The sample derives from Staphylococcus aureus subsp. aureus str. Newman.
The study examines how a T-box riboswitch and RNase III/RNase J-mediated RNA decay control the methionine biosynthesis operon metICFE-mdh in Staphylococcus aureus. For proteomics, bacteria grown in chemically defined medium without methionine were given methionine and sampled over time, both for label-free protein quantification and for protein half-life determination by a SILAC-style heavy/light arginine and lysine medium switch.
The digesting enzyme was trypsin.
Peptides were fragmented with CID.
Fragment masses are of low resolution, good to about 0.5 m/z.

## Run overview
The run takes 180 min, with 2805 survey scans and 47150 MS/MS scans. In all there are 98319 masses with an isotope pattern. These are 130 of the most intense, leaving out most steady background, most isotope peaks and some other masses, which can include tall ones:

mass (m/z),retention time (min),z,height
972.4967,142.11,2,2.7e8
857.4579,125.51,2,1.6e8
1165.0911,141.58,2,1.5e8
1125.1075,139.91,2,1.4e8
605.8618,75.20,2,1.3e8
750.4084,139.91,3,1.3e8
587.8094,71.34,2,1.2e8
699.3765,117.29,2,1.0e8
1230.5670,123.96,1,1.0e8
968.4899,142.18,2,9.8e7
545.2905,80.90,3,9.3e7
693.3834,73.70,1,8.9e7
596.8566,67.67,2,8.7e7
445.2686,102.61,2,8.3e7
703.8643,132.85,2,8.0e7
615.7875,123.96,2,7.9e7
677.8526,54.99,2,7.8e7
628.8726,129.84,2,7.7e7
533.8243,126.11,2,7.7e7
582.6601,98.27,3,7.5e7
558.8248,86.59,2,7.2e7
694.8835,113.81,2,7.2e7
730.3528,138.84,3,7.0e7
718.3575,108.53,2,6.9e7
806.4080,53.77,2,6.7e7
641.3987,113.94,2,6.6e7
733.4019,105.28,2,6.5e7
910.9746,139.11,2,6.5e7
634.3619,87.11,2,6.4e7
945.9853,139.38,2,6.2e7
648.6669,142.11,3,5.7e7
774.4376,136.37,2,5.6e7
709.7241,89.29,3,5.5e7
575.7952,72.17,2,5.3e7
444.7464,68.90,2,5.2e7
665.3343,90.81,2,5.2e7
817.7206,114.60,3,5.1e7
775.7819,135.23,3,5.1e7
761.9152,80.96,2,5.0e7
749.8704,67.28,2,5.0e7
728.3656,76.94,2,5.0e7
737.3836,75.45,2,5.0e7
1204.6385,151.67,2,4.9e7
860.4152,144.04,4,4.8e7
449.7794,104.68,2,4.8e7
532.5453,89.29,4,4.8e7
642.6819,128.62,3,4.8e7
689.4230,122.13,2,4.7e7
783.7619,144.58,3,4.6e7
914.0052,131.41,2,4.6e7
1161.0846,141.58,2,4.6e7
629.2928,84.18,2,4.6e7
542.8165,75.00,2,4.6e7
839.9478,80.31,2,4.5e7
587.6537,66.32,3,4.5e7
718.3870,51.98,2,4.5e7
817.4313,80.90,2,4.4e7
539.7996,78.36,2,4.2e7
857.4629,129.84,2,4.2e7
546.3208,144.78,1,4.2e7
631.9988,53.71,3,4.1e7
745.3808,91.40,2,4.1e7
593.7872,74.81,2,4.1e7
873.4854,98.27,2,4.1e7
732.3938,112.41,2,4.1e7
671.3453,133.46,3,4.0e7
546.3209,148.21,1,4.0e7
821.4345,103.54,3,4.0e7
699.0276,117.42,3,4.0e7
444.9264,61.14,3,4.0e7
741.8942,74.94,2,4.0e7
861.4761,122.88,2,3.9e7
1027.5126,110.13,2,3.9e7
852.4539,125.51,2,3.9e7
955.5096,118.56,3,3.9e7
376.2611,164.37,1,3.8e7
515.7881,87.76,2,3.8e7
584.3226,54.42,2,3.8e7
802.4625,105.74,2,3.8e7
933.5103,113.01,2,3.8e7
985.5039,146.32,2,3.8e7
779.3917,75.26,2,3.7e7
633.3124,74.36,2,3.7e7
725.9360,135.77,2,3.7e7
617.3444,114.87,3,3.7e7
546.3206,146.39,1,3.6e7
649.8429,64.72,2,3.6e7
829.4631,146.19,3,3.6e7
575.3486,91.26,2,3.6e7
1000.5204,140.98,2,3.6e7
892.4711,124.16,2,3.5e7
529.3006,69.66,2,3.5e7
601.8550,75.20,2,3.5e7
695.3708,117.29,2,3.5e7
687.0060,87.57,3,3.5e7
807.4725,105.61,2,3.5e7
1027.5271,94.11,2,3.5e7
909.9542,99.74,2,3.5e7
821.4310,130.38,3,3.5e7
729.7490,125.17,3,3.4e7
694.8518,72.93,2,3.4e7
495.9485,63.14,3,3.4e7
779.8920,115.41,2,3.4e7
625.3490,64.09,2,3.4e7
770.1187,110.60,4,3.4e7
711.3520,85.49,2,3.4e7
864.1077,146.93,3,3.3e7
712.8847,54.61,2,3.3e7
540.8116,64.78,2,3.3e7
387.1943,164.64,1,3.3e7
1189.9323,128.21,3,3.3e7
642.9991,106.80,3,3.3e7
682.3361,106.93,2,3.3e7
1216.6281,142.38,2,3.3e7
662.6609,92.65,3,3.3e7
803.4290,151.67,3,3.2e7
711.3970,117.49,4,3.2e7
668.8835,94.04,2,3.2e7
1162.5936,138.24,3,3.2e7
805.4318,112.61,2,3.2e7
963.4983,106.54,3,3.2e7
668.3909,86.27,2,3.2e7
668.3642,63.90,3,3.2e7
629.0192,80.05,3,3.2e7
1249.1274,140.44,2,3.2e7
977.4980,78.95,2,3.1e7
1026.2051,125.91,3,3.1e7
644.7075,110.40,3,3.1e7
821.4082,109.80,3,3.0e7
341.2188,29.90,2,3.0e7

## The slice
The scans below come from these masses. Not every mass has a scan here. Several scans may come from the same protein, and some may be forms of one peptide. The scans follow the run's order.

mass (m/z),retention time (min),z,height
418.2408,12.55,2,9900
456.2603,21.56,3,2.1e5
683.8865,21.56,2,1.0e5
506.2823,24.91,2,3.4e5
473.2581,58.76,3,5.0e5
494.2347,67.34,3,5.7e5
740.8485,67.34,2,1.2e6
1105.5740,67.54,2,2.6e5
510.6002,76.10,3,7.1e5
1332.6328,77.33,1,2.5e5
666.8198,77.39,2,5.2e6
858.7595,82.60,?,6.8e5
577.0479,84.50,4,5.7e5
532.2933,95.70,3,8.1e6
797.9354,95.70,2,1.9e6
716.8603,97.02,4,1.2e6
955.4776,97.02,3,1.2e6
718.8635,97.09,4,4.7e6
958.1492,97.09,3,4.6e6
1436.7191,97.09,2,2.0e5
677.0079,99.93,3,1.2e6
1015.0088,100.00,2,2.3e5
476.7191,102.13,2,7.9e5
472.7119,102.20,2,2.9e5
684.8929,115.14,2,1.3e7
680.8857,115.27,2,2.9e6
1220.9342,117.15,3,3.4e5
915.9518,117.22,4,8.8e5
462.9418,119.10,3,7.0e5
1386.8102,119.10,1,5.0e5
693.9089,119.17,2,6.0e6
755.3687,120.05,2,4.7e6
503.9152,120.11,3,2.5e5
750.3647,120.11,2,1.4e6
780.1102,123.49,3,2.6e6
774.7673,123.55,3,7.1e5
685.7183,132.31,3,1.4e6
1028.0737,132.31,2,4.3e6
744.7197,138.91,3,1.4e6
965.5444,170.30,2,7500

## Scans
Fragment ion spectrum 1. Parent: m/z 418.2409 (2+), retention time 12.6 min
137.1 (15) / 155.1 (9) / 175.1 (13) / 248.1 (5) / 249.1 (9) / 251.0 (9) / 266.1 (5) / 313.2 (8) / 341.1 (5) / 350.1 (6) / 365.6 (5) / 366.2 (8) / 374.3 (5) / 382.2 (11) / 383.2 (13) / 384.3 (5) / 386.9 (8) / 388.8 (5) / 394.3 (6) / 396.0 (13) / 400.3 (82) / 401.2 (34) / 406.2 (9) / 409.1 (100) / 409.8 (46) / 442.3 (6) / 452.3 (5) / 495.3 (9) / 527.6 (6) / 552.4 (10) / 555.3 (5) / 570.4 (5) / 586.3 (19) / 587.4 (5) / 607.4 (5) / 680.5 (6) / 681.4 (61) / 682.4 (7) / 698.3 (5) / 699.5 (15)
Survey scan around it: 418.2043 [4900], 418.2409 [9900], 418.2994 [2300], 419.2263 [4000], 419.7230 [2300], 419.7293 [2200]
Putative IDs:
1) NR[Label:13C(6)15N(4)]LTGEK[Label:13C(6)15N(2)] - 0.98
Protein: Probable malate:quinone oxidoreductase 2 (mqo2, P65424)
What each peak is: 155.1: y1, 341.1: y3, 442.3: y4, 555.3: y5, 394.3: b3, 495.3: b4, 552.4: b5, 681.4: b6, 137.1: y1-H2O, 266.1: y2-H2O, 366.2: a3, 409.1: precursor-H2O++, 682.4: b6 iso1

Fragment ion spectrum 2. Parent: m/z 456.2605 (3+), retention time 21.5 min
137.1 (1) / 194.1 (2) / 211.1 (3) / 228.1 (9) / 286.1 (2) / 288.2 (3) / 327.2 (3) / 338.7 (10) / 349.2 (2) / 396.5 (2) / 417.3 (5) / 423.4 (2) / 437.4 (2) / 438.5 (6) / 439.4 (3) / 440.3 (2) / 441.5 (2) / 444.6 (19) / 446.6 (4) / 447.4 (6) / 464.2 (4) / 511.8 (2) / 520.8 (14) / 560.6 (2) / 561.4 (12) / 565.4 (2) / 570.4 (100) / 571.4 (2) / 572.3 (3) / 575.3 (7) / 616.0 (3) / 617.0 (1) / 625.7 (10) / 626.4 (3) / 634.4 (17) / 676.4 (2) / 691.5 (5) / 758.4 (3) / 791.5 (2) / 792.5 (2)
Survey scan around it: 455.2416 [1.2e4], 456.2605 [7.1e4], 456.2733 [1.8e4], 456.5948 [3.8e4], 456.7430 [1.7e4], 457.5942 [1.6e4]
Putative IDs:
1) VQVIK[Label:13C(6)15N(2)]DTPEHGK[Label:13C(6)15N(2)] - 0.99
Protein: Probable malate:quinone oxidoreductase 2 (mqo2, P65424)
What each peak is: 575.3: y5, 288.2: y5++, 676.4: y6, 338.7: y6++, 791.5: y7, 464.2: y8++, 520.8: y9++, 570.4: y10++, 634.4: y11++, 228.1: b2, 327.2: b3, 440.3: b4, 691.5: b6, 561.4: y10-H2O++, 211.1: b2-NH3, 625.7: y11-H2O++ or y11-NH3++

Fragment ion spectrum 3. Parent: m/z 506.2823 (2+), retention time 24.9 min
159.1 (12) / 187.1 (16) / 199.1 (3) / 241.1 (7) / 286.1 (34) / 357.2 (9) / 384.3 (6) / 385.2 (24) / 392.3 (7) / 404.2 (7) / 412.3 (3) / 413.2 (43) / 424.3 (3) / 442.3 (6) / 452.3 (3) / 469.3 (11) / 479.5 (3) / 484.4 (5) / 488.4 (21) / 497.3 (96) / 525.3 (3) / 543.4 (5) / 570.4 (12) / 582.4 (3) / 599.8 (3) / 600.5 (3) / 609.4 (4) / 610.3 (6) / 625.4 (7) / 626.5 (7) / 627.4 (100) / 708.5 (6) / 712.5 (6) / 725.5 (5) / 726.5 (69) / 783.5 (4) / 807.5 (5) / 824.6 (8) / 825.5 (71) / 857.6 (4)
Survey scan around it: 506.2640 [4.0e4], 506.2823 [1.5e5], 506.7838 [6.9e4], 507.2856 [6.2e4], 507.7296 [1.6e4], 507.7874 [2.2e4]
Putative IDs:
1) SVVVGTGEQK[Label:13C(6)15N(2)] - 0.99
Protein: FeS assembly protein SufD (sufD, A0A0H3KFA1)
What each peak is: 412.3: y3, 469.3: y4, 570.4: y5, 627.4: y6, 726.5: y7, 825.5: y8, 413.2: y8++, 187.1: b2, 286.1: b3, 385.2: b4, 442.3: b5, 543.4: b6, 600.5: b7, 857.6: b9, 452.3: y4-NH3, 609.4: y6-H2O, 610.3: y6-NH3, 708.5: y7-H2O, 807.5: y8-H2O, 424.3: b5-H2O, 525.3: b6-H2O, 582.4: b7-H2O, 159.1: a2, 357.2: a4, 497.3: precursor-H2O++

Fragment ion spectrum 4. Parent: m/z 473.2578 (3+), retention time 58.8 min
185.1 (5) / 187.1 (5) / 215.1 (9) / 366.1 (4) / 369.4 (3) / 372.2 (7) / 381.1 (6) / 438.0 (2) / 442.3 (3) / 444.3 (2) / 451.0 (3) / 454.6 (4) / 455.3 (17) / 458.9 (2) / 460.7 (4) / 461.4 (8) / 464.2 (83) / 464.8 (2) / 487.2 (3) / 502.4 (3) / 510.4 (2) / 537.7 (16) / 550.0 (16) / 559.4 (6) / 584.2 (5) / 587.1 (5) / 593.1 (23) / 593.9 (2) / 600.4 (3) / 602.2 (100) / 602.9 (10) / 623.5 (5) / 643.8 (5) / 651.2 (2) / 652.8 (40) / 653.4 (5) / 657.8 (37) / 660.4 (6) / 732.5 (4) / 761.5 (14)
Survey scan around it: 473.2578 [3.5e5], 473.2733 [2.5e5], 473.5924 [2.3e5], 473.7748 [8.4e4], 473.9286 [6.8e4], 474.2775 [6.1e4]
Putative IDs:
1) LTETLEMPK[Label:13C(6)15N(2)]PDK[Label:13C(6)15N(2)] - 0.98
Protein: FeS assembly protein SufD (sufD, A0A0H3KFA1)
What each peak is: 600.4: y5, 537.7: y9++, 602.2: y10++, 652.8: y11++, 215.1: b2, 187.1: a2

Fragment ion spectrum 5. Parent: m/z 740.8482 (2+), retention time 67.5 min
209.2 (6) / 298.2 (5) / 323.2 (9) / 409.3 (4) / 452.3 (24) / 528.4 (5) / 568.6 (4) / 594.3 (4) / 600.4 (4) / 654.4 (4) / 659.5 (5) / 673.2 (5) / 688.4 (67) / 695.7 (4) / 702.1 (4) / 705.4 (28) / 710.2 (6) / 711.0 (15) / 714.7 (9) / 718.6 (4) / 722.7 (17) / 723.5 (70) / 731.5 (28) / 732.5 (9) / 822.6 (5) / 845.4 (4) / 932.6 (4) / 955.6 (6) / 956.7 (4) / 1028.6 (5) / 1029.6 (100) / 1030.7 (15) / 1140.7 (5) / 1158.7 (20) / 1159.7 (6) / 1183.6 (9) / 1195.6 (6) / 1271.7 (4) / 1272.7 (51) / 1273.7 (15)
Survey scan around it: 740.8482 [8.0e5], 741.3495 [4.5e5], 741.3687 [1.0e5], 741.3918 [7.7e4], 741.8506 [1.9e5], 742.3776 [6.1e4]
Putative IDs:
1) AHNEPSWMTELR[Label:13C(6)15N(4)] - 0.99
Protein: FeS assembly protein SufD (sufD, A0A0H3KFA1)
What each peak is: 298.2: y2, 528.4: y4, 659.5: y5, 845.4: y6, 932.6: y7, 1029.6: y8, 1158.7: y9, 1272.7: y10, 705.4: y11++, 209.2: b2, 323.2: b3, 452.3: b4, 822.6: b7, 1183.6: b10, 409.3: y3-H2O, 1140.7: y9-H2O, 1030.7: y8 iso1, 1159.7: y9 iso1, 1273.7: y10 iso1

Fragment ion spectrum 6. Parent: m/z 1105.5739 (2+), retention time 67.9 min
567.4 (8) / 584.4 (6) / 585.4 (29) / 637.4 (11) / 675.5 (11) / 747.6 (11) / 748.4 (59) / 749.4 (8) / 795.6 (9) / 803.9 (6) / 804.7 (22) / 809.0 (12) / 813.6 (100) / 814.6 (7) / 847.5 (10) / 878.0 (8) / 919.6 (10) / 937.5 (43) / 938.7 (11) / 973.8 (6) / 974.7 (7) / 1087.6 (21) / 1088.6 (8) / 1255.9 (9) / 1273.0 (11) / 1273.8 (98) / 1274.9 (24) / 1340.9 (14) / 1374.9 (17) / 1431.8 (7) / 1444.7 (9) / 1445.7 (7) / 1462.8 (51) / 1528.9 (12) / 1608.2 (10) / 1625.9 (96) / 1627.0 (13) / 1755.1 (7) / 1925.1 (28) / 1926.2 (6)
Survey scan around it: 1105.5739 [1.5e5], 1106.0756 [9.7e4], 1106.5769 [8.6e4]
Putative IDs:
1) VYGK[Label:13C(6)15N(2)]EPPGTPPMTVPHLDTR[Label:13C(6)15N(4)] - 0.99
Protein: Probable malate:quinone oxidoreductase 2 (mqo2, P65424)
What each peak is: 748.4: y6, 847.5: y7, 1273.8: y11, 637.4: y11++, 1374.9: y12, 1431.8: y13, 1528.9: y14, 1625.9: y15, 813.6: y15++, 1755.1: y16, 878.0: y16++, 974.7: y18++, 585.4: b5, 937.5: b9, 1462.8: b14, 1925.1: b18, 804.7: y15-H2O++, 567.4: b5-H2O, 919.6: b9-H2O, 1444.7: b14-H2O, 749.4: y6 iso1, 938.7: b9 iso1, 1274.9: y11 iso1, 1445.7: b14-H2O iso1, 1627.0: y15 iso1, 1926.2: b18 iso1

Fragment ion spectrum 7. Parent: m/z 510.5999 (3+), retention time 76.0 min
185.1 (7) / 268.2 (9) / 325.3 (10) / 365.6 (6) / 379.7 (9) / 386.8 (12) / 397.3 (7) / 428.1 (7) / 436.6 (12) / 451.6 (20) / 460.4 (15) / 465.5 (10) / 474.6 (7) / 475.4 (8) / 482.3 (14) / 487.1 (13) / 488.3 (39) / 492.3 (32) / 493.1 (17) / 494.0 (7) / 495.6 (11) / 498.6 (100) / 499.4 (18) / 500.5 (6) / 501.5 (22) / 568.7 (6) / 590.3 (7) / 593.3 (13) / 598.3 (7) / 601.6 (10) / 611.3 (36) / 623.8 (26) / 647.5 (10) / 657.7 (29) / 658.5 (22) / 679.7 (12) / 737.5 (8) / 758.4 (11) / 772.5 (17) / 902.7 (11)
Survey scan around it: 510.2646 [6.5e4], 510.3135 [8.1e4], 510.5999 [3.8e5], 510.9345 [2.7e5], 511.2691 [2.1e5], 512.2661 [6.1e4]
Putative IDs:
1) EHASSVFNGIGYIK[Label:13C(6)15N(2)] - 0.90
Protein: FeS assembly protein SufD (sufD, A0A0H3KFA1)
What each peak is: 268.2: y2, 488.3: y4, 601.6: y5, 772.5: y7, 386.8: y7++, 460.4: y8++, 611.3: b6, 758.4: b7, 379.7: b7++, 465.5: b9++, 593.3: b6-H2O, 397.3: a4

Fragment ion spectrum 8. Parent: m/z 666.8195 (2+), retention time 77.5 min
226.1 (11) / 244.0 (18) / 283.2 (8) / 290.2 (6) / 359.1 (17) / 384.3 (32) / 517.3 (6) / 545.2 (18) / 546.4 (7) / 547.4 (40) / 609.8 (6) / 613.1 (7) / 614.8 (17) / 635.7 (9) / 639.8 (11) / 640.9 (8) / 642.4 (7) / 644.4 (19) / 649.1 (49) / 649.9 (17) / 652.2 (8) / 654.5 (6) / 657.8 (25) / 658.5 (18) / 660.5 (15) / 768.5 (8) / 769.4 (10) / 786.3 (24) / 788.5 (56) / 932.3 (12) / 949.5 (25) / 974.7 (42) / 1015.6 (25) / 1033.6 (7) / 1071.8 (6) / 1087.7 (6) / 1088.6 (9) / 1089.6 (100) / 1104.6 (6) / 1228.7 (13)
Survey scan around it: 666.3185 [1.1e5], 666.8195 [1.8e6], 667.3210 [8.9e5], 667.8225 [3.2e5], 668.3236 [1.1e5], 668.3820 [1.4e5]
Putative IDs:
1) NEDWQLYTAGK[Label:13C(6)15N(2)] - 0.99
Protein: Probable malate:quinone oxidoreductase 2 (mqo2, P65424)
What each peak is: 283.2: y3, 384.3: y4, 547.4: y5, 660.5: y6, 788.5: y7, 974.7: y8, 1089.6: y9, 609.8: y10++, 244.0: b2, 359.1: b3, 545.2: b4, 786.3: b6, 949.5: b7, 642.4: y6-H2O, 1071.8: y9-H2O, 226.1: b2-H2O, 768.5: b6-H2O, 769.4: b6-NH3, 932.3: b7-NH3, 1033.6: b8-NH3, 1104.6: b9-NH3, 517.3: a4, 657.8: precursor-H2O++, 546.4: b4 iso1

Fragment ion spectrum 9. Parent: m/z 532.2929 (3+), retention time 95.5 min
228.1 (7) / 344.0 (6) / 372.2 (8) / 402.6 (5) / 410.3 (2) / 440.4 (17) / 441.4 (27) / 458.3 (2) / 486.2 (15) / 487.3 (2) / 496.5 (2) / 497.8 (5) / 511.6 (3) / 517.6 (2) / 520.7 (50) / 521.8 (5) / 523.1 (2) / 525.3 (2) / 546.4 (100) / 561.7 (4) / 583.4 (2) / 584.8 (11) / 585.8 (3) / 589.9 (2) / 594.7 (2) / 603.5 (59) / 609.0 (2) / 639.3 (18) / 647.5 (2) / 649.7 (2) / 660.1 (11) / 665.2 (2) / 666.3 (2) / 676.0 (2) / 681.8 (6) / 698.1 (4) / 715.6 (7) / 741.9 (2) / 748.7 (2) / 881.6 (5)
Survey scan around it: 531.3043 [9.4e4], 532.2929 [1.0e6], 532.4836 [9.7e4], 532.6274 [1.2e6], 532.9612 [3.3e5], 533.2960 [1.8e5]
Putative IDs:
1) EFINPLPHISYVR[Label:13C(6)15N(4)] - 0.99
Protein: Probable malate:quinone oxidoreductase 2 (mqo2, P65424)
What each peak is: 881.6: y7, 441.4: y7++, 497.8: y8++, 546.4: y9++, 603.5: y10++, 660.1: y11++, 440.4: y11+++, 372.2: b3-H2O, 486.2: b4-H2O

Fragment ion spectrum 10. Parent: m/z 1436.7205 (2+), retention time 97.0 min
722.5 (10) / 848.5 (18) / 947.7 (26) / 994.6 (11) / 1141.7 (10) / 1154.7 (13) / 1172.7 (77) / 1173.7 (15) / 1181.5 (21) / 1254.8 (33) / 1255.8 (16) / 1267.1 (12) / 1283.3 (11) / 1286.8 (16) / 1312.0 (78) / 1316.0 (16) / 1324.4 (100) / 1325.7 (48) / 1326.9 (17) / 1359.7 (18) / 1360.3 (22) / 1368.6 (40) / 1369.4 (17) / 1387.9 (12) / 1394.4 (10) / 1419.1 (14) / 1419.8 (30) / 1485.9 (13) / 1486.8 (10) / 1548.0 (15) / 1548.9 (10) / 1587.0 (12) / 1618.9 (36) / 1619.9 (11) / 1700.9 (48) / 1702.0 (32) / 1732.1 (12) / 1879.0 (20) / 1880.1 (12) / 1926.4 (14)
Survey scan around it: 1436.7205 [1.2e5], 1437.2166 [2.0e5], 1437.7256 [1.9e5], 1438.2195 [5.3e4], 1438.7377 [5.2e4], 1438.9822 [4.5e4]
Putative IDs:
1) HLGGFPISGQFLAC[Carbamidomethyl]TNPQVIEQHDAK[Label:13C(6)15N(2)] - 0.99
Protein: Probable malate:quinone oxidoreductase 2 (mqo2, P65424)
What each peak is: 947.7: y8, 1172.7: y10, 1286.8: y11, 1387.9: y12, 1548.0: y13, 1618.9: y14, 1732.1: y15, 1879.0: y16, 1181.5: y21++, 1283.3: y23++, 1312.0: y24++, 1368.6: y25++, 722.5: b7, 994.6: b10, 1141.7: b11, 1254.8: b12, 1325.7: b13, 1485.9: b14, 1587.0: b15, 1700.9: b16, 1324.4: b24++, 1154.7: y10-H2O, 848.5: y7 or b9-H2O, 1173.7: y10 iso1, 1255.8: b12 iso1, 1326.9: b13 iso1, 1486.8: b14 iso1, 1548.9: y13 iso1, 1619.9: y14 iso1, 1702.0: b16 iso1, 1880.1: y16 iso1

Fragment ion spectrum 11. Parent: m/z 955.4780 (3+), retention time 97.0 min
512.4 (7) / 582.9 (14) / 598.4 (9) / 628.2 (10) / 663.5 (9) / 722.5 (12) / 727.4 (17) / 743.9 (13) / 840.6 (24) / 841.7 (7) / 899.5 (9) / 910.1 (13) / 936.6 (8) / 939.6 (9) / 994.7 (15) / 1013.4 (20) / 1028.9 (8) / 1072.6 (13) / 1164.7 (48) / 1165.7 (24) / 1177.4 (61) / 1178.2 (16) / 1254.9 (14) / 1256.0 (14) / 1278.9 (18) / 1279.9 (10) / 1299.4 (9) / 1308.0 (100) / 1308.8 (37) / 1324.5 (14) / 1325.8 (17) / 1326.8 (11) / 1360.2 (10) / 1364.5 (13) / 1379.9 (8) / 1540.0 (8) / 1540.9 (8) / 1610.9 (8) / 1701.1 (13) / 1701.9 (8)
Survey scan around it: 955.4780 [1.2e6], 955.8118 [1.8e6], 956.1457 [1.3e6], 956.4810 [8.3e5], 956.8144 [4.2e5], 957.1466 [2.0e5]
Relative to scan 10, the neutral mass is about 8.01 Da lighter. The peaks in common include that scan's b7, b10, b12, b13, b16 and b24++. Shifted by that mass: scan 10's y8 to 939.6, y10 to 1164.7, y11 to 1278.9, y12 to 1379.9, y13 to 1540.0.
Putative IDs:
1) HLGGFPISGQFLAC[Carbamidomethyl]TNPQVIEQHDAK - 0.99
Protein: Probable malate:quinone oxidoreductase 2 (mqo2, P65424)
What each peak is: 598.4: y5, 727.4: y6, 840.6: y7, 939.6: y8, 1164.7: y10, 582.9: y10++, 1278.9: y11, 1379.9: y12, 1540.0: y13, 1610.9: y14, 1028.9: y18++, 1177.4: y21++, 1308.0: y24++, 1364.5: y25++, 910.1: y25+++, 512.4: b5, 722.5: b7, 994.7: b10, 1254.9: b12, 628.2: b12++, 1325.8: b13, 663.5: b13++, 743.9: b14++, 1701.1: b16, 899.5: b17++, 1013.4: b19++, 1324.5: b24++, 841.7: y7 iso1, 1165.7: y10 iso1, 1279.9: y11 iso1, 1326.8: b13 iso1, 1540.9: y13 iso1, 1701.9: b16 iso1

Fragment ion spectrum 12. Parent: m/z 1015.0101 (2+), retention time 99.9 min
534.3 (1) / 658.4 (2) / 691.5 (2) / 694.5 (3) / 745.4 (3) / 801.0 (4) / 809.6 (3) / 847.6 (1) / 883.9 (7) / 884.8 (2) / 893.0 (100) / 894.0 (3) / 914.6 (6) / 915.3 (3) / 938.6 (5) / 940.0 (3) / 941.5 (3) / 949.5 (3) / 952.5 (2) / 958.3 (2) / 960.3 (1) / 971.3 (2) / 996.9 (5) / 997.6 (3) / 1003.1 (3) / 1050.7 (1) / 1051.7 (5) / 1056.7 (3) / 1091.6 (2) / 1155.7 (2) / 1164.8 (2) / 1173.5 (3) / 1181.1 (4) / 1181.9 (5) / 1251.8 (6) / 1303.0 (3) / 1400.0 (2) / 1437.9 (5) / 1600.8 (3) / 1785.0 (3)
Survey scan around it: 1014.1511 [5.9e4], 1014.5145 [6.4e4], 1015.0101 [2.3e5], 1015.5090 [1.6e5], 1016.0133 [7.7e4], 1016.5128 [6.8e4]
Putative IDs:
1) MIPSYGESLIEDEK[Label:13C(6)15N(2)]LMR[Label:13C(6)15N(4)] - 0.99
Protein: Probable malate:quinone oxidoreductase 2 (mqo2, P65424)
What each peak is: 694.5: y5, 809.6: y6, 938.6: y7, 1051.7: y8, 1164.8: y9, 1251.8: y10, 1437.9: y12, 1785.0: y15, 893.0: y15++, 1091.6: b10, 847.6: b8-H2O

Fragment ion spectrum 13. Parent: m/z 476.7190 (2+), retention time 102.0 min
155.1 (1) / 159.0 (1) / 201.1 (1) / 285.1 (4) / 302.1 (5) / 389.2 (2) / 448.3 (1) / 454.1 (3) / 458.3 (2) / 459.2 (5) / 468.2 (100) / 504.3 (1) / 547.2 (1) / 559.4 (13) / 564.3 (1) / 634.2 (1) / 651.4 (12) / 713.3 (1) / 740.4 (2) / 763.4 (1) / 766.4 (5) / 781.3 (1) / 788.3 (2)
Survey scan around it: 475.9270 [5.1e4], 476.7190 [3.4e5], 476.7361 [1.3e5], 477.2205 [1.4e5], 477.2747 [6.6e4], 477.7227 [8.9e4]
Putative IDs:
1) WDFDSFK[Label:13C(6)15N(2)] - 0.99
Protein: FeS assembly protein SufD (sufD, A0A0H3KFA1)
What each peak is: 155.1: y1, 389.2: y3, 651.4: y5, 766.4: y6, 564.3: b4, 468.2: precursor-H2O++

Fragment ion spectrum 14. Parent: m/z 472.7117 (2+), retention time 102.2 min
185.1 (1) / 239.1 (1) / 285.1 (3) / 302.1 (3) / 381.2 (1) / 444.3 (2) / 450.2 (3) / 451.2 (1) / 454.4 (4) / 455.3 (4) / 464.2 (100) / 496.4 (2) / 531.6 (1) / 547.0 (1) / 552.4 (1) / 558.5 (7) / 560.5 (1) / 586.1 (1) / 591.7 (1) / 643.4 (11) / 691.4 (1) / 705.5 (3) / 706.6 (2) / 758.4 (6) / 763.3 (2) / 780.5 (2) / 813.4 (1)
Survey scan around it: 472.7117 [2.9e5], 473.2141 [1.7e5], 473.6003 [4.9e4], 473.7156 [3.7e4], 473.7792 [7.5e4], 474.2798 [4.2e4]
Relative to scan 13, the neutral mass is about 8.01 Da lighter. Shifted by that mass: that scan's y3 to 381.2, y5 to 643.4, y6 to 758.4.
Putative IDs:
1) WDFDSFK - 0.99
Protein: FeS assembly protein SufD (sufD, A0A0H3KFA1)
What each peak is: 381.2: y3, 643.4: y5, 758.4: y6, 302.1: b2, 285.1: b2-NH3, 464.2: precursor-H2O++

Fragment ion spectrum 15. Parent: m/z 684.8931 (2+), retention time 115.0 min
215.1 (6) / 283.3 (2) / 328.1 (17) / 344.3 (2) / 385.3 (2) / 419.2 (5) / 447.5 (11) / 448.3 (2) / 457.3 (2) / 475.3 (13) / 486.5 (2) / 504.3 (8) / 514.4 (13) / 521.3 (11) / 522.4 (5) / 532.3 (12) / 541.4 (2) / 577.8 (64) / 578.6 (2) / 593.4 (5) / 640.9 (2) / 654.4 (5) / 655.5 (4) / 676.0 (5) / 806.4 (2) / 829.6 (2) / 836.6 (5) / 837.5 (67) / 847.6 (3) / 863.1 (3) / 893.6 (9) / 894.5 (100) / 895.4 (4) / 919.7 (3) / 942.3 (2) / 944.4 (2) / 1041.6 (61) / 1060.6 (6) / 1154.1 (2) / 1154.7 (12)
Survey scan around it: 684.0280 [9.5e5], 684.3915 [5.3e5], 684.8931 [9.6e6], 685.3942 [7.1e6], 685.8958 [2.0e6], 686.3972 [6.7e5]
Putative IDs:
1) TLLFGPFANVGPK[Label:13C(6)15N(2)] - 0.99
Protein: Probable malate:quinone oxidoreductase 2 (mqo2, P65424)
What each peak is: 522.4: y5, 593.4: y6, 837.5: y8, 419.2: y8++, 894.5: y9, 1041.6: y10, 521.3: y10++, 1154.7: y11, 577.8: y11++, 215.1: b2, 328.1: b3, 475.3: b4, 532.3: b5, 847.6: b8, 1060.6: b10, 457.3: b4-H2O, 514.4: b5-H2O, 829.6: b8-H2O, 447.5: y9++ or a4, 676.0: precursor-H2O++, 895.4: y9 iso1

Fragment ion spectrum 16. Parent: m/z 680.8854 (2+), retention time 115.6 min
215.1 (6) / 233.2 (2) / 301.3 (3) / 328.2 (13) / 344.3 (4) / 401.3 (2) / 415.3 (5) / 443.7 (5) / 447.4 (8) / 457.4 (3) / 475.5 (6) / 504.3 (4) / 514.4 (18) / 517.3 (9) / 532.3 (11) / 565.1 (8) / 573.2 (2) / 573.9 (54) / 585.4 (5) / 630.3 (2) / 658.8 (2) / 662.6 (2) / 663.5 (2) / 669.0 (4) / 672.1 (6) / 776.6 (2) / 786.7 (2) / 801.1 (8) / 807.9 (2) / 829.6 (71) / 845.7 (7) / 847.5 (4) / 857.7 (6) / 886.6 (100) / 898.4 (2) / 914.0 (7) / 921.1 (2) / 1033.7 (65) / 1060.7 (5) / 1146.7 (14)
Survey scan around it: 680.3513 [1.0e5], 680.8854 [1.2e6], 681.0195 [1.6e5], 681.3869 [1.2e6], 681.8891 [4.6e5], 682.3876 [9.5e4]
Relative to scan 15, the neutral mass is about 8.02 Da lighter. Recurring here: that scan's b2, b3, b4, b5, b8 and b10. Moved by the same mass, divided by the ion's charge: scan 15's y6 to 585.4, y8 to 829.6, y8++ to 415.3, y9 to 886.6, y10 to 1033.7.
Putative IDs:
1) TLLFGPFANVGPK - 0.99
Protein: Probable malate:quinone oxidoreductase 2 (mqo2, P65424)
What each peak is: 301.3: y3, 585.4: y6, 829.6: y8, 415.3: y8++, 886.6: y9, 443.7: y9++, 1033.7: y10, 517.3: y10++, 1146.7: y11, 573.9: y11++, 215.1: b2, 328.2: b3, 475.5: b4, 532.3: b5, 776.6: b7, 847.5: b8, 1060.7: b10, 457.4: b4-H2O, 447.4: a4, 504.3: a5, 514.4: y5 or b5-H2O, 672.1: precursor-H2O++

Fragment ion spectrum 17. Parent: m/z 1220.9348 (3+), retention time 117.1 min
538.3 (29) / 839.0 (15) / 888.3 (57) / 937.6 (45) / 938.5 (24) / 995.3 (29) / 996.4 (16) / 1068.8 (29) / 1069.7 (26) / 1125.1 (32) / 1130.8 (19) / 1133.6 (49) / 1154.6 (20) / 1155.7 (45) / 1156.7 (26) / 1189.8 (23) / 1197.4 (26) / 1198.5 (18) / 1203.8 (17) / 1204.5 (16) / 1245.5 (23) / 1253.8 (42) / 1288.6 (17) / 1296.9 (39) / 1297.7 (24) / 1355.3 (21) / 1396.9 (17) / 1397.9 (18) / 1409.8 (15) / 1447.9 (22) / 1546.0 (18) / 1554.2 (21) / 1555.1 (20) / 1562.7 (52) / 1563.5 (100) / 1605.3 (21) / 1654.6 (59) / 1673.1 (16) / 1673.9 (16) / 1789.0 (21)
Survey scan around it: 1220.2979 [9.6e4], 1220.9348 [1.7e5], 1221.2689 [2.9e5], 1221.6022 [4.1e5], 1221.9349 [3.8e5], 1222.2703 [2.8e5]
Putative IDs:
1) SIEAHPNATVQFNHEVVDFEQLSNGQWEVTVK[Label:13C(6)15N(2)] - 0.90
Protein: Probable malate:quinone oxidoreductase 2 (mqo2, P65424)
What each peak is: 1155.7: y10, 1396.9: y12, 1673.1: y14, 1562.7: y27++, 1154.6: y30+++, 538.3: b5, 1409.8: b13, 888.3: b16++, 937.6: b17++, 995.3: b18++, 1197.4: b21++, 1253.8: b22++, 1296.9: b23++, 1447.9: y25-H2O++, 1068.8: b19++ or y9, 1288.6: b23-H2O++ or b23-NH3++, 1156.7: y10 iso1, 1397.9: y12 iso1

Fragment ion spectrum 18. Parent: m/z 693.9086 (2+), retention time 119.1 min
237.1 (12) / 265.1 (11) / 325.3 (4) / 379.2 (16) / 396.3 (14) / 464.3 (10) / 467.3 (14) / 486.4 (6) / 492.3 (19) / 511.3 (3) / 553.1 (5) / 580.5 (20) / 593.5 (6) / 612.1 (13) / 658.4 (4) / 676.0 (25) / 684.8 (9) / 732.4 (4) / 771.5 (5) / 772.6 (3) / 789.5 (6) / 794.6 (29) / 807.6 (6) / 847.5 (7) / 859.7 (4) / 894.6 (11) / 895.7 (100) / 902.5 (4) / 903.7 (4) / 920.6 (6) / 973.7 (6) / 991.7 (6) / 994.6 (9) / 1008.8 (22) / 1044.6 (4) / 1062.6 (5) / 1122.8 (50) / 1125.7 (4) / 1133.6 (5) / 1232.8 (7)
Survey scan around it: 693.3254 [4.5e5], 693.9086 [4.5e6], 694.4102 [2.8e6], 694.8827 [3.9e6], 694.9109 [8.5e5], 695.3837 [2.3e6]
Putative IDs:
1) TYNITTLLAAAVK[Label:13C(6)15N(2)] - 0.99
Protein: Probable malate:quinone oxidoreductase 2 (mqo2, P65424)
What each peak is: 325.3: y3, 396.3: y4, 467.3: y5, 580.5: y6, 794.6: y8, 895.7: y9, 1008.8: y10, 1122.8: y11, 265.1: b2, 379.2: b3, 492.3: b4, 593.5: b5, 807.6: b7, 920.6: b8, 1062.6: b10, 1133.6: b11, 1232.8: b12, 553.1: y11-H2O++, 789.5: b7-H2O, 902.5: b8-H2O, 973.7: b9-H2O, 1044.6: b10-H2O, 237.1: a2, 464.3: a4, 684.8: precursor-H2O++

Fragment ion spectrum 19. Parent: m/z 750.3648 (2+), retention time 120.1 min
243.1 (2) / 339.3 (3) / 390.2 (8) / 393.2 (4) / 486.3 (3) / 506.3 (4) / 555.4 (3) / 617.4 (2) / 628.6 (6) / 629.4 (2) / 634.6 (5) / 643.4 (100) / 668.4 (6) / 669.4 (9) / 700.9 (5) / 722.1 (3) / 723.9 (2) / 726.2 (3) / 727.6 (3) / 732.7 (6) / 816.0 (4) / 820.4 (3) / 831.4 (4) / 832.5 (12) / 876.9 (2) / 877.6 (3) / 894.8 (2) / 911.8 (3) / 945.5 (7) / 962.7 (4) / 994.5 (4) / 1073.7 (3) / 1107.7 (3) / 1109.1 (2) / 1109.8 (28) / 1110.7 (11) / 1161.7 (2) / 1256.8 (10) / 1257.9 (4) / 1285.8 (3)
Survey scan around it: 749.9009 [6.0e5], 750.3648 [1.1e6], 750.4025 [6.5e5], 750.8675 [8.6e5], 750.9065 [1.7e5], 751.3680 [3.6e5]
Putative IDs:
1) VDPDQLYYLMSR - 0.99
Protein: FeS assembly protein SufD (sufD, A0A0H3KFA1)
What each peak is: 393.2: y3, 506.3: y4, 669.4: y5, 832.5: y6, 945.5: y7, 1073.7: y8, 1285.8: y10, 643.4: y10++, 700.9: y11++, 555.4: b5, 668.4: b6, 831.4: b7, 994.5: b8, 1107.7: b9

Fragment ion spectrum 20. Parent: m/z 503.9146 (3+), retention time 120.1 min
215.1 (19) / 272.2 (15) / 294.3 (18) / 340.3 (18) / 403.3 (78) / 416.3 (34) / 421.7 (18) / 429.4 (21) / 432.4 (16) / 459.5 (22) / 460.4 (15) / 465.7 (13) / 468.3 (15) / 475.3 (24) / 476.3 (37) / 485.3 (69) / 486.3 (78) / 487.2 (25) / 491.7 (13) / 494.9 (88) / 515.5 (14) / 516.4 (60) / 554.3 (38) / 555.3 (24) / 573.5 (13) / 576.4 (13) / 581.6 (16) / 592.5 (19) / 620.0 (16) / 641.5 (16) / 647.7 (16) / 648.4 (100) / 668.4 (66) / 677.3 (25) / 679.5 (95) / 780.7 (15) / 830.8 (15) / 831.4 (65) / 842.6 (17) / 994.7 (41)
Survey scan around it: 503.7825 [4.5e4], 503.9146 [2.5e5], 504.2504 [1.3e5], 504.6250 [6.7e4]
Against scan 19, the neutral mass is about 10.01 Da heavier. The peaks in common include scan 19's b6, b7 and b8. Moved by the same mass, divided by the ion's charge: scan 19's y3 to 403.3, y4 to 516.4, y5 to 679.5, y6 to 842.6, y10++ to 648.4.
Putative IDs:
1) VDPDQLYYLMSR[Label:13C(6)15N(4)] - 0.99
Protein: FeS assembly protein SufD (sufD, A0A0H3KFA1)
What each peak is: 272.2: y2, 403.3: y3, 516.4: y4, 679.5: y5, 340.3: y5++, 842.6: y6, 421.7: y6++, 648.4: y10++, 215.1: b2, 668.4: b6, 831.4: b7, 416.3: b7++, 994.7: b8, 554.3: b9++, 620.0: b10++, 294.3: b3-H2O

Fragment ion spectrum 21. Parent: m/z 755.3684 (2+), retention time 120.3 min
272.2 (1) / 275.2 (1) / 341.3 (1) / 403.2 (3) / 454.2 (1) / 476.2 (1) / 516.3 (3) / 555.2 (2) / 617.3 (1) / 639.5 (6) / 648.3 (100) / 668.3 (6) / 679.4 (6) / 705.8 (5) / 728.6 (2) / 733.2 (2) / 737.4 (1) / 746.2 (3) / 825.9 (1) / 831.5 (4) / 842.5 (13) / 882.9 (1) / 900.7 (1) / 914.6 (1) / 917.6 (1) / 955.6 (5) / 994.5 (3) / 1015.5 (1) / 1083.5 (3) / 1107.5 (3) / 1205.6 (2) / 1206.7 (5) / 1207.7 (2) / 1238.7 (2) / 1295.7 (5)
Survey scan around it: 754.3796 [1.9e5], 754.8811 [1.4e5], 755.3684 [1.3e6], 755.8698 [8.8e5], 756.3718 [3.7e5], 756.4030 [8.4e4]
Same neutral mass as scan 20, in a different charge state and at about the same time. Shared peaks include that scan's b7, b8, y2, y3, y4, y5, y6 and y10++.
Putative IDs:
1) VDPDQLYYLMSR[Label:13C(6)15N(4)] - 0.99
Protein: FeS assembly protein SufD (sufD, A0A0H3KFA1)
What each peak is: 272.2: y2, 403.2: y3, 516.3: y4, 679.4: y5, 842.5: y6, 955.6: y7, 1083.5: y8, 1295.7: y10, 648.3: y10++, 705.8: y11++, 555.2: b5, 668.3: b6, 831.5: b7, 994.5: b8, 1107.5: b9, 1238.7: b10, 639.5: y10-H2O++

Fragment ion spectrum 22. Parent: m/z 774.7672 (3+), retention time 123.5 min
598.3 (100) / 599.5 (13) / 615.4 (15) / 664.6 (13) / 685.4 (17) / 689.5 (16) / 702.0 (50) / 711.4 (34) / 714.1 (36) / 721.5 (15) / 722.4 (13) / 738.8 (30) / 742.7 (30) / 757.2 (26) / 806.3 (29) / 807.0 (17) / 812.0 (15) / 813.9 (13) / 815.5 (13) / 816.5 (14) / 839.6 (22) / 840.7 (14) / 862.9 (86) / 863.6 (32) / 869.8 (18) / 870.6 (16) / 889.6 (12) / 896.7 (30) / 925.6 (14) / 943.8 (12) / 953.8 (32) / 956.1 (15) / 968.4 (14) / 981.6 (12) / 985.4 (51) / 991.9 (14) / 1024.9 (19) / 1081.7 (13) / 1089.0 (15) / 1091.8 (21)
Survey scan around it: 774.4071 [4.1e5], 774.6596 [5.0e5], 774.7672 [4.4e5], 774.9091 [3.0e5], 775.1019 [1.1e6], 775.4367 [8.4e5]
Putative IDs:
1) FKQVTDYVFIGAGGGAIPLLQK - 0.90
Protein: Probable malate:quinone oxidoreductase 2 (mqo2, P65424)
What each peak is: 598.3: y5, 711.4: y6, 839.6: y8, 896.7: y9, 953.8: y10, 1081.7: y12, 981.6: b8, 685.4: b12++, 714.1: b13++, 742.7: b14++, 862.9: b17++, 968.4: b19++, 1089.0: b21++, 599.5: y5 iso1, 840.7: y8 iso1

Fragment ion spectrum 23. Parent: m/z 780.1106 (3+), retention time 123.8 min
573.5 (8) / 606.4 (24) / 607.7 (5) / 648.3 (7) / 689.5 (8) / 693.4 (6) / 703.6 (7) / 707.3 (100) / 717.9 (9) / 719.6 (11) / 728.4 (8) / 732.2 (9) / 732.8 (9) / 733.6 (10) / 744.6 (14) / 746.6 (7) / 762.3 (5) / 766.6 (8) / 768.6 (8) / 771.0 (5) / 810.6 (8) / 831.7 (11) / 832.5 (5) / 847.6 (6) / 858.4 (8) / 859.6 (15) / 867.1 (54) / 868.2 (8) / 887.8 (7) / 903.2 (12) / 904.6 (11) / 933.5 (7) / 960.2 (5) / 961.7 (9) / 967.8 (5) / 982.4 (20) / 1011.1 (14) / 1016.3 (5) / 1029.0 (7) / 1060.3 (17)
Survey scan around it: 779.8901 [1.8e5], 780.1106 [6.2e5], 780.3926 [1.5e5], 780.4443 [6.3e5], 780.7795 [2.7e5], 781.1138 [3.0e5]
Putative IDs:
1) FK[Label:13C(6)15N(2)]QVTDYVFIGAGGGAIPLLQK[Label:13C(6)15N(2)] - 0.80
2) none of these - 0.20
Protein: Probable malate:quinone oxidoreductase 2 (mqo2, P65424), if the peptide is right
What each peak is: 606.4: y5, 719.6: y6, 847.6: y8, 904.6: y9, 961.7: y10, 689.5: b12++, 717.9: b13++, 746.6: b14++, 810.6: b16++, 867.1: b17++

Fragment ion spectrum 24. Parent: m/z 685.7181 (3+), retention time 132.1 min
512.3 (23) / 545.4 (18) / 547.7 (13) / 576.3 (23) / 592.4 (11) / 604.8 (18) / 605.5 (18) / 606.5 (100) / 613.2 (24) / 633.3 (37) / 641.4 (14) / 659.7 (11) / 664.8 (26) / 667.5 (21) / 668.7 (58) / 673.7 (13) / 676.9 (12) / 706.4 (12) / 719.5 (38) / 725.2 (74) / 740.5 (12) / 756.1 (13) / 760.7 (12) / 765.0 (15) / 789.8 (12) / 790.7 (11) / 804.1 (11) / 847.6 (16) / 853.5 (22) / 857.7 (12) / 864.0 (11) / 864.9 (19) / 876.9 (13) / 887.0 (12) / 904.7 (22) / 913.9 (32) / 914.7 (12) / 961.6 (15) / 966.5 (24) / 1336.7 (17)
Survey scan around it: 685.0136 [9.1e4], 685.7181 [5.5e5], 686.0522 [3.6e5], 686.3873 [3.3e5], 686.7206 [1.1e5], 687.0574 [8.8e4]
Putative IDs:
1) QVTDYVFIGAGGGAIPLLQK[Label:13C(6)15N(2)] - 0.99
Protein: Probable malate:quinone oxidoreductase 2 (mqo2, P65424)
What each peak is: 606.5: y5, 719.5: y6, 847.6: y8, 904.7: y9, 961.6: y10, 545.4: y12++, 725.2: y15++, 864.0: y17++, 706.4: b6, 853.5: b7, 966.5: b8, 576.3: b11++, 604.8: b12++, 633.3: b13++, 1336.7: b14, 668.7: b14++, 887.0: b18++, 765.0: b16-H2O++

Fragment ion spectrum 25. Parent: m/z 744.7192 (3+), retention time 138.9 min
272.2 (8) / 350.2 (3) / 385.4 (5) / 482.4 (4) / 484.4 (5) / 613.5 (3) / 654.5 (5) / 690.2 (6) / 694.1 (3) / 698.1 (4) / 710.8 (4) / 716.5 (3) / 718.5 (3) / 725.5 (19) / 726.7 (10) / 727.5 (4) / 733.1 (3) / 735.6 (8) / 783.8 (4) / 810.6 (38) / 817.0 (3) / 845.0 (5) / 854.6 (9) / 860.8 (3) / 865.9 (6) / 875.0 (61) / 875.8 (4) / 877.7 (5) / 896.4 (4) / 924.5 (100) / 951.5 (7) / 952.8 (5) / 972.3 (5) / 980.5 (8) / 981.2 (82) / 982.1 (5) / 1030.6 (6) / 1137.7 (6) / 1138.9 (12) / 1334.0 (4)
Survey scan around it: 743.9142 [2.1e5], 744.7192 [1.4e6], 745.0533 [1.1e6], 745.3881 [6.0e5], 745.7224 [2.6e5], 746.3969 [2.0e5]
Putative IDs:
1) DGVIVEGLADALMNHSDLVQK[Label:13C(6)15N(2)] - 0.90
Protein: FeS assembly protein SufD (sufD, A0A0H3KFA1)
What each peak is: 690.2: y12++, 725.5: y13++, 810.6: y15++, 875.0: y16++, 924.5: y17++, 981.2: y18++, 272.2: b3, 385.4: b4, 484.4: b5, 613.5: b6, 854.6: b9, 716.5: y13-H2O++, 972.3: y18-H2O++, 951.5: b10-H2O

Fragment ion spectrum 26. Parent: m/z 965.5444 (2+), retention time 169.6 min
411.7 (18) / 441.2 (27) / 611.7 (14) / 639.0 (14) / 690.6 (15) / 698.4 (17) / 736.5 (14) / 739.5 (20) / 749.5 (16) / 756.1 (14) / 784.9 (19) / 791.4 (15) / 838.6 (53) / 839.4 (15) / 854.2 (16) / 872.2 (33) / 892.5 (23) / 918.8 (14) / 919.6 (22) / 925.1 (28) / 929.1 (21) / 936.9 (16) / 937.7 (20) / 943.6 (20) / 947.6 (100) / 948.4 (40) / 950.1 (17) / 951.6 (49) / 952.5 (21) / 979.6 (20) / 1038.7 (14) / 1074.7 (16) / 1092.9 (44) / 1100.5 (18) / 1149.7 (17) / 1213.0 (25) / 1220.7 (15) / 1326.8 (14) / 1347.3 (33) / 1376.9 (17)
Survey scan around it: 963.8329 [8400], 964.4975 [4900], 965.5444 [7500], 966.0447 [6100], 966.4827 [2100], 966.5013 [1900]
Putative IDs:
1) DIVLIGAGVLSTTFGSMLK[Label:13C(6)15N(2)] - 0.99
Protein: Probable malate:quinone oxidoreductase 2 (mqo2, P65424)
What each peak is: 690.6: y6, 791.4: y7, 892.5: y8, 979.6: y9, 1092.9: y10, 1376.9: y14, 441.2: b4, 611.7: b6, 739.5: b8, 838.6: b9, 951.6: b10, 1038.7: b11, 1074.7: y10-H2O, 839.4: b9 iso1, 952.5: b10 iso1

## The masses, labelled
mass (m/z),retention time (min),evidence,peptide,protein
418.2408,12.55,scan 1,NR[Label:13C(6)15N(4)]LTGEK[Label:13C(6)15N(2)],mqo2
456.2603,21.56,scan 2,VQVIK[Label:13C(6)15N(2)]DTPEHGK[Label:13C(6)15N(2)],mqo2
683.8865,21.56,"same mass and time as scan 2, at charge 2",VQVIK[Label:13C(6)15N(2)]DTPEHGK[Label:13C(6)15N(2)],mqo2
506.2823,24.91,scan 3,SVVVGTGEQK[Label:13C(6)15N(2)],sufD
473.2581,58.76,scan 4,LTETLEMPK[Label:13C(6)15N(2)]PDK[Label:13C(6)15N(2)],sufD
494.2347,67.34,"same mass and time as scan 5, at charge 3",AHNEPSWMTELR[Label:13C(6)15N(4)],sufD
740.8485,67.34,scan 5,AHNEPSWMTELR[Label:13C(6)15N(4)],sufD
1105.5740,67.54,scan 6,VYGK[Label:13C(6)15N(2)]EPPGTPPMTVPHLDTR[Label:13C(6)15N(4)],mqo2
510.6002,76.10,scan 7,EHASSVFNGIGYIK[Label:13C(6)15N(2)],sufD
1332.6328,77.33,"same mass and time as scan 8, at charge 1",NEDWQLYTAGK[Label:13C(6)15N(2)],mqo2
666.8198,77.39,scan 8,NEDWQLYTAGK[Label:13C(6)15N(2)],mqo2
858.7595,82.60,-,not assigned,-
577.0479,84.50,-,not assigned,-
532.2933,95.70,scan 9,EFINPLPHISYVR[Label:13C(6)15N(4)],mqo2
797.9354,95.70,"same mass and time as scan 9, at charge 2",EFINPLPHISYVR[Label:13C(6)15N(4)],mqo2
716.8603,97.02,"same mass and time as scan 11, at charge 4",HLGGFPISGQFLAC[Carbamidomethyl]TNPQVIEQHDAK,mqo2
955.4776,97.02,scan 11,HLGGFPISGQFLAC[Carbamidomethyl]TNPQVIEQHDAK,mqo2
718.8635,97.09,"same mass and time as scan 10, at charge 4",HLGGFPISGQFLAC[Carbamidomethyl]TNPQVIEQHDAK[Label:13C(6)15N(2)],mqo2
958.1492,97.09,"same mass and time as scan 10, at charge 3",HLGGFPISGQFLAC[Carbamidomethyl]TNPQVIEQHDAK[Label:13C(6)15N(2)],mqo2
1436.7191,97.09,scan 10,HLGGFPISGQFLAC[Carbamidomethyl]TNPQVIEQHDAK[Label:13C(6)15N(2)],mqo2
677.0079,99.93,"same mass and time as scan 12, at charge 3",MIPSYGESLIEDEK[Label:13C(6)15N(2)]LMR[Label:13C(6)15N(4)],mqo2
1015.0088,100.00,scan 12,MIPSYGESLIEDEK[Label:13C(6)15N(2)]LMR[Label:13C(6)15N(4)],mqo2
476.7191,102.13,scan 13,WDFDSFK[Label:13C(6)15N(2)],sufD
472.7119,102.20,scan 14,WDFDSFK,sufD
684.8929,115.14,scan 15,TLLFGPFANVGPK[Label:13C(6)15N(2)],mqo2
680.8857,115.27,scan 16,TLLFGPFANVGPK,mqo2
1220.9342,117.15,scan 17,SIEAHPNATVQFNHEVVDFEQLSNGQWEVTVK[Label:13C(6)15N(2)],mqo2
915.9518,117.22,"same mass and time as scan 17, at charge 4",SIEAHPNATVQFNHEVVDFEQLSNGQWEVTVK[Label:13C(6)15N(2)],mqo2
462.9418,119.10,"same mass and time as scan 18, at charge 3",TYNITTLLAAAVK[Label:13C(6)15N(2)],mqo2
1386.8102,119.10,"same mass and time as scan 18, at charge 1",TYNITTLLAAAVK[Label:13C(6)15N(2)],mqo2
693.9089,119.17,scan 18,TYNITTLLAAAVK[Label:13C(6)15N(2)],mqo2
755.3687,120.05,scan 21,VDPDQLYYLMSR[Label:13C(6)15N(4)],sufD
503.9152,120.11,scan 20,VDPDQLYYLMSR[Label:13C(6)15N(4)],sufD
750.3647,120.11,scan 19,VDPDQLYYLMSR,sufD
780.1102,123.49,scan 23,FK[Label:13C(6)15N(2)]QVTDYVFIGAGGGAIPLLQK[Label:13C(6)15N(2)] (uncertain),"mqo2, if the peptide is right"
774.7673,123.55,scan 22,FKQVTDYVFIGAGGGAIPLLQK,mqo2
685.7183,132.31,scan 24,QVTDYVFIGAGGGAIPLLQK[Label:13C(6)15N(2)],mqo2
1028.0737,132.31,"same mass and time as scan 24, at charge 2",QVTDYVFIGAGGGAIPLLQK[Label:13C(6)15N(2)],mqo2
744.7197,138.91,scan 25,DGVIVEGLADALMNHSDLVQK[Label:13C(6)15N(2)],sufD
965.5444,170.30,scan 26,DIVLIGAGVLSTTFGSMLK[Label:13C(6)15N(2)],mqo2

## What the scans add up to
- Scans 1, 2, 6, 8, 9, 10, 11, 12, 15, 16, 17, 18, 22, 24 and 26: 13 peptides of Probable malate:quinone oxidoreductase 2 (mqo2, P65424). These scans cover residues 8-26, 108-120, 194-254, 262-307, 314-326, 342-354, 386-396, 398-409 and 465-481 of its 498 residues. Scan 23 may belong here too.
- Scans 3, 4, 5, 7, 13, 14, 19, 20, 21 and 25: 7 peptides of FeS assembly protein SufD (sufD, A0A0H3KFA1). These scans cover residues 19-30, 36-47, 53-59, 110-130, 287-296, 322-335 and 382-393 of its 435 residues.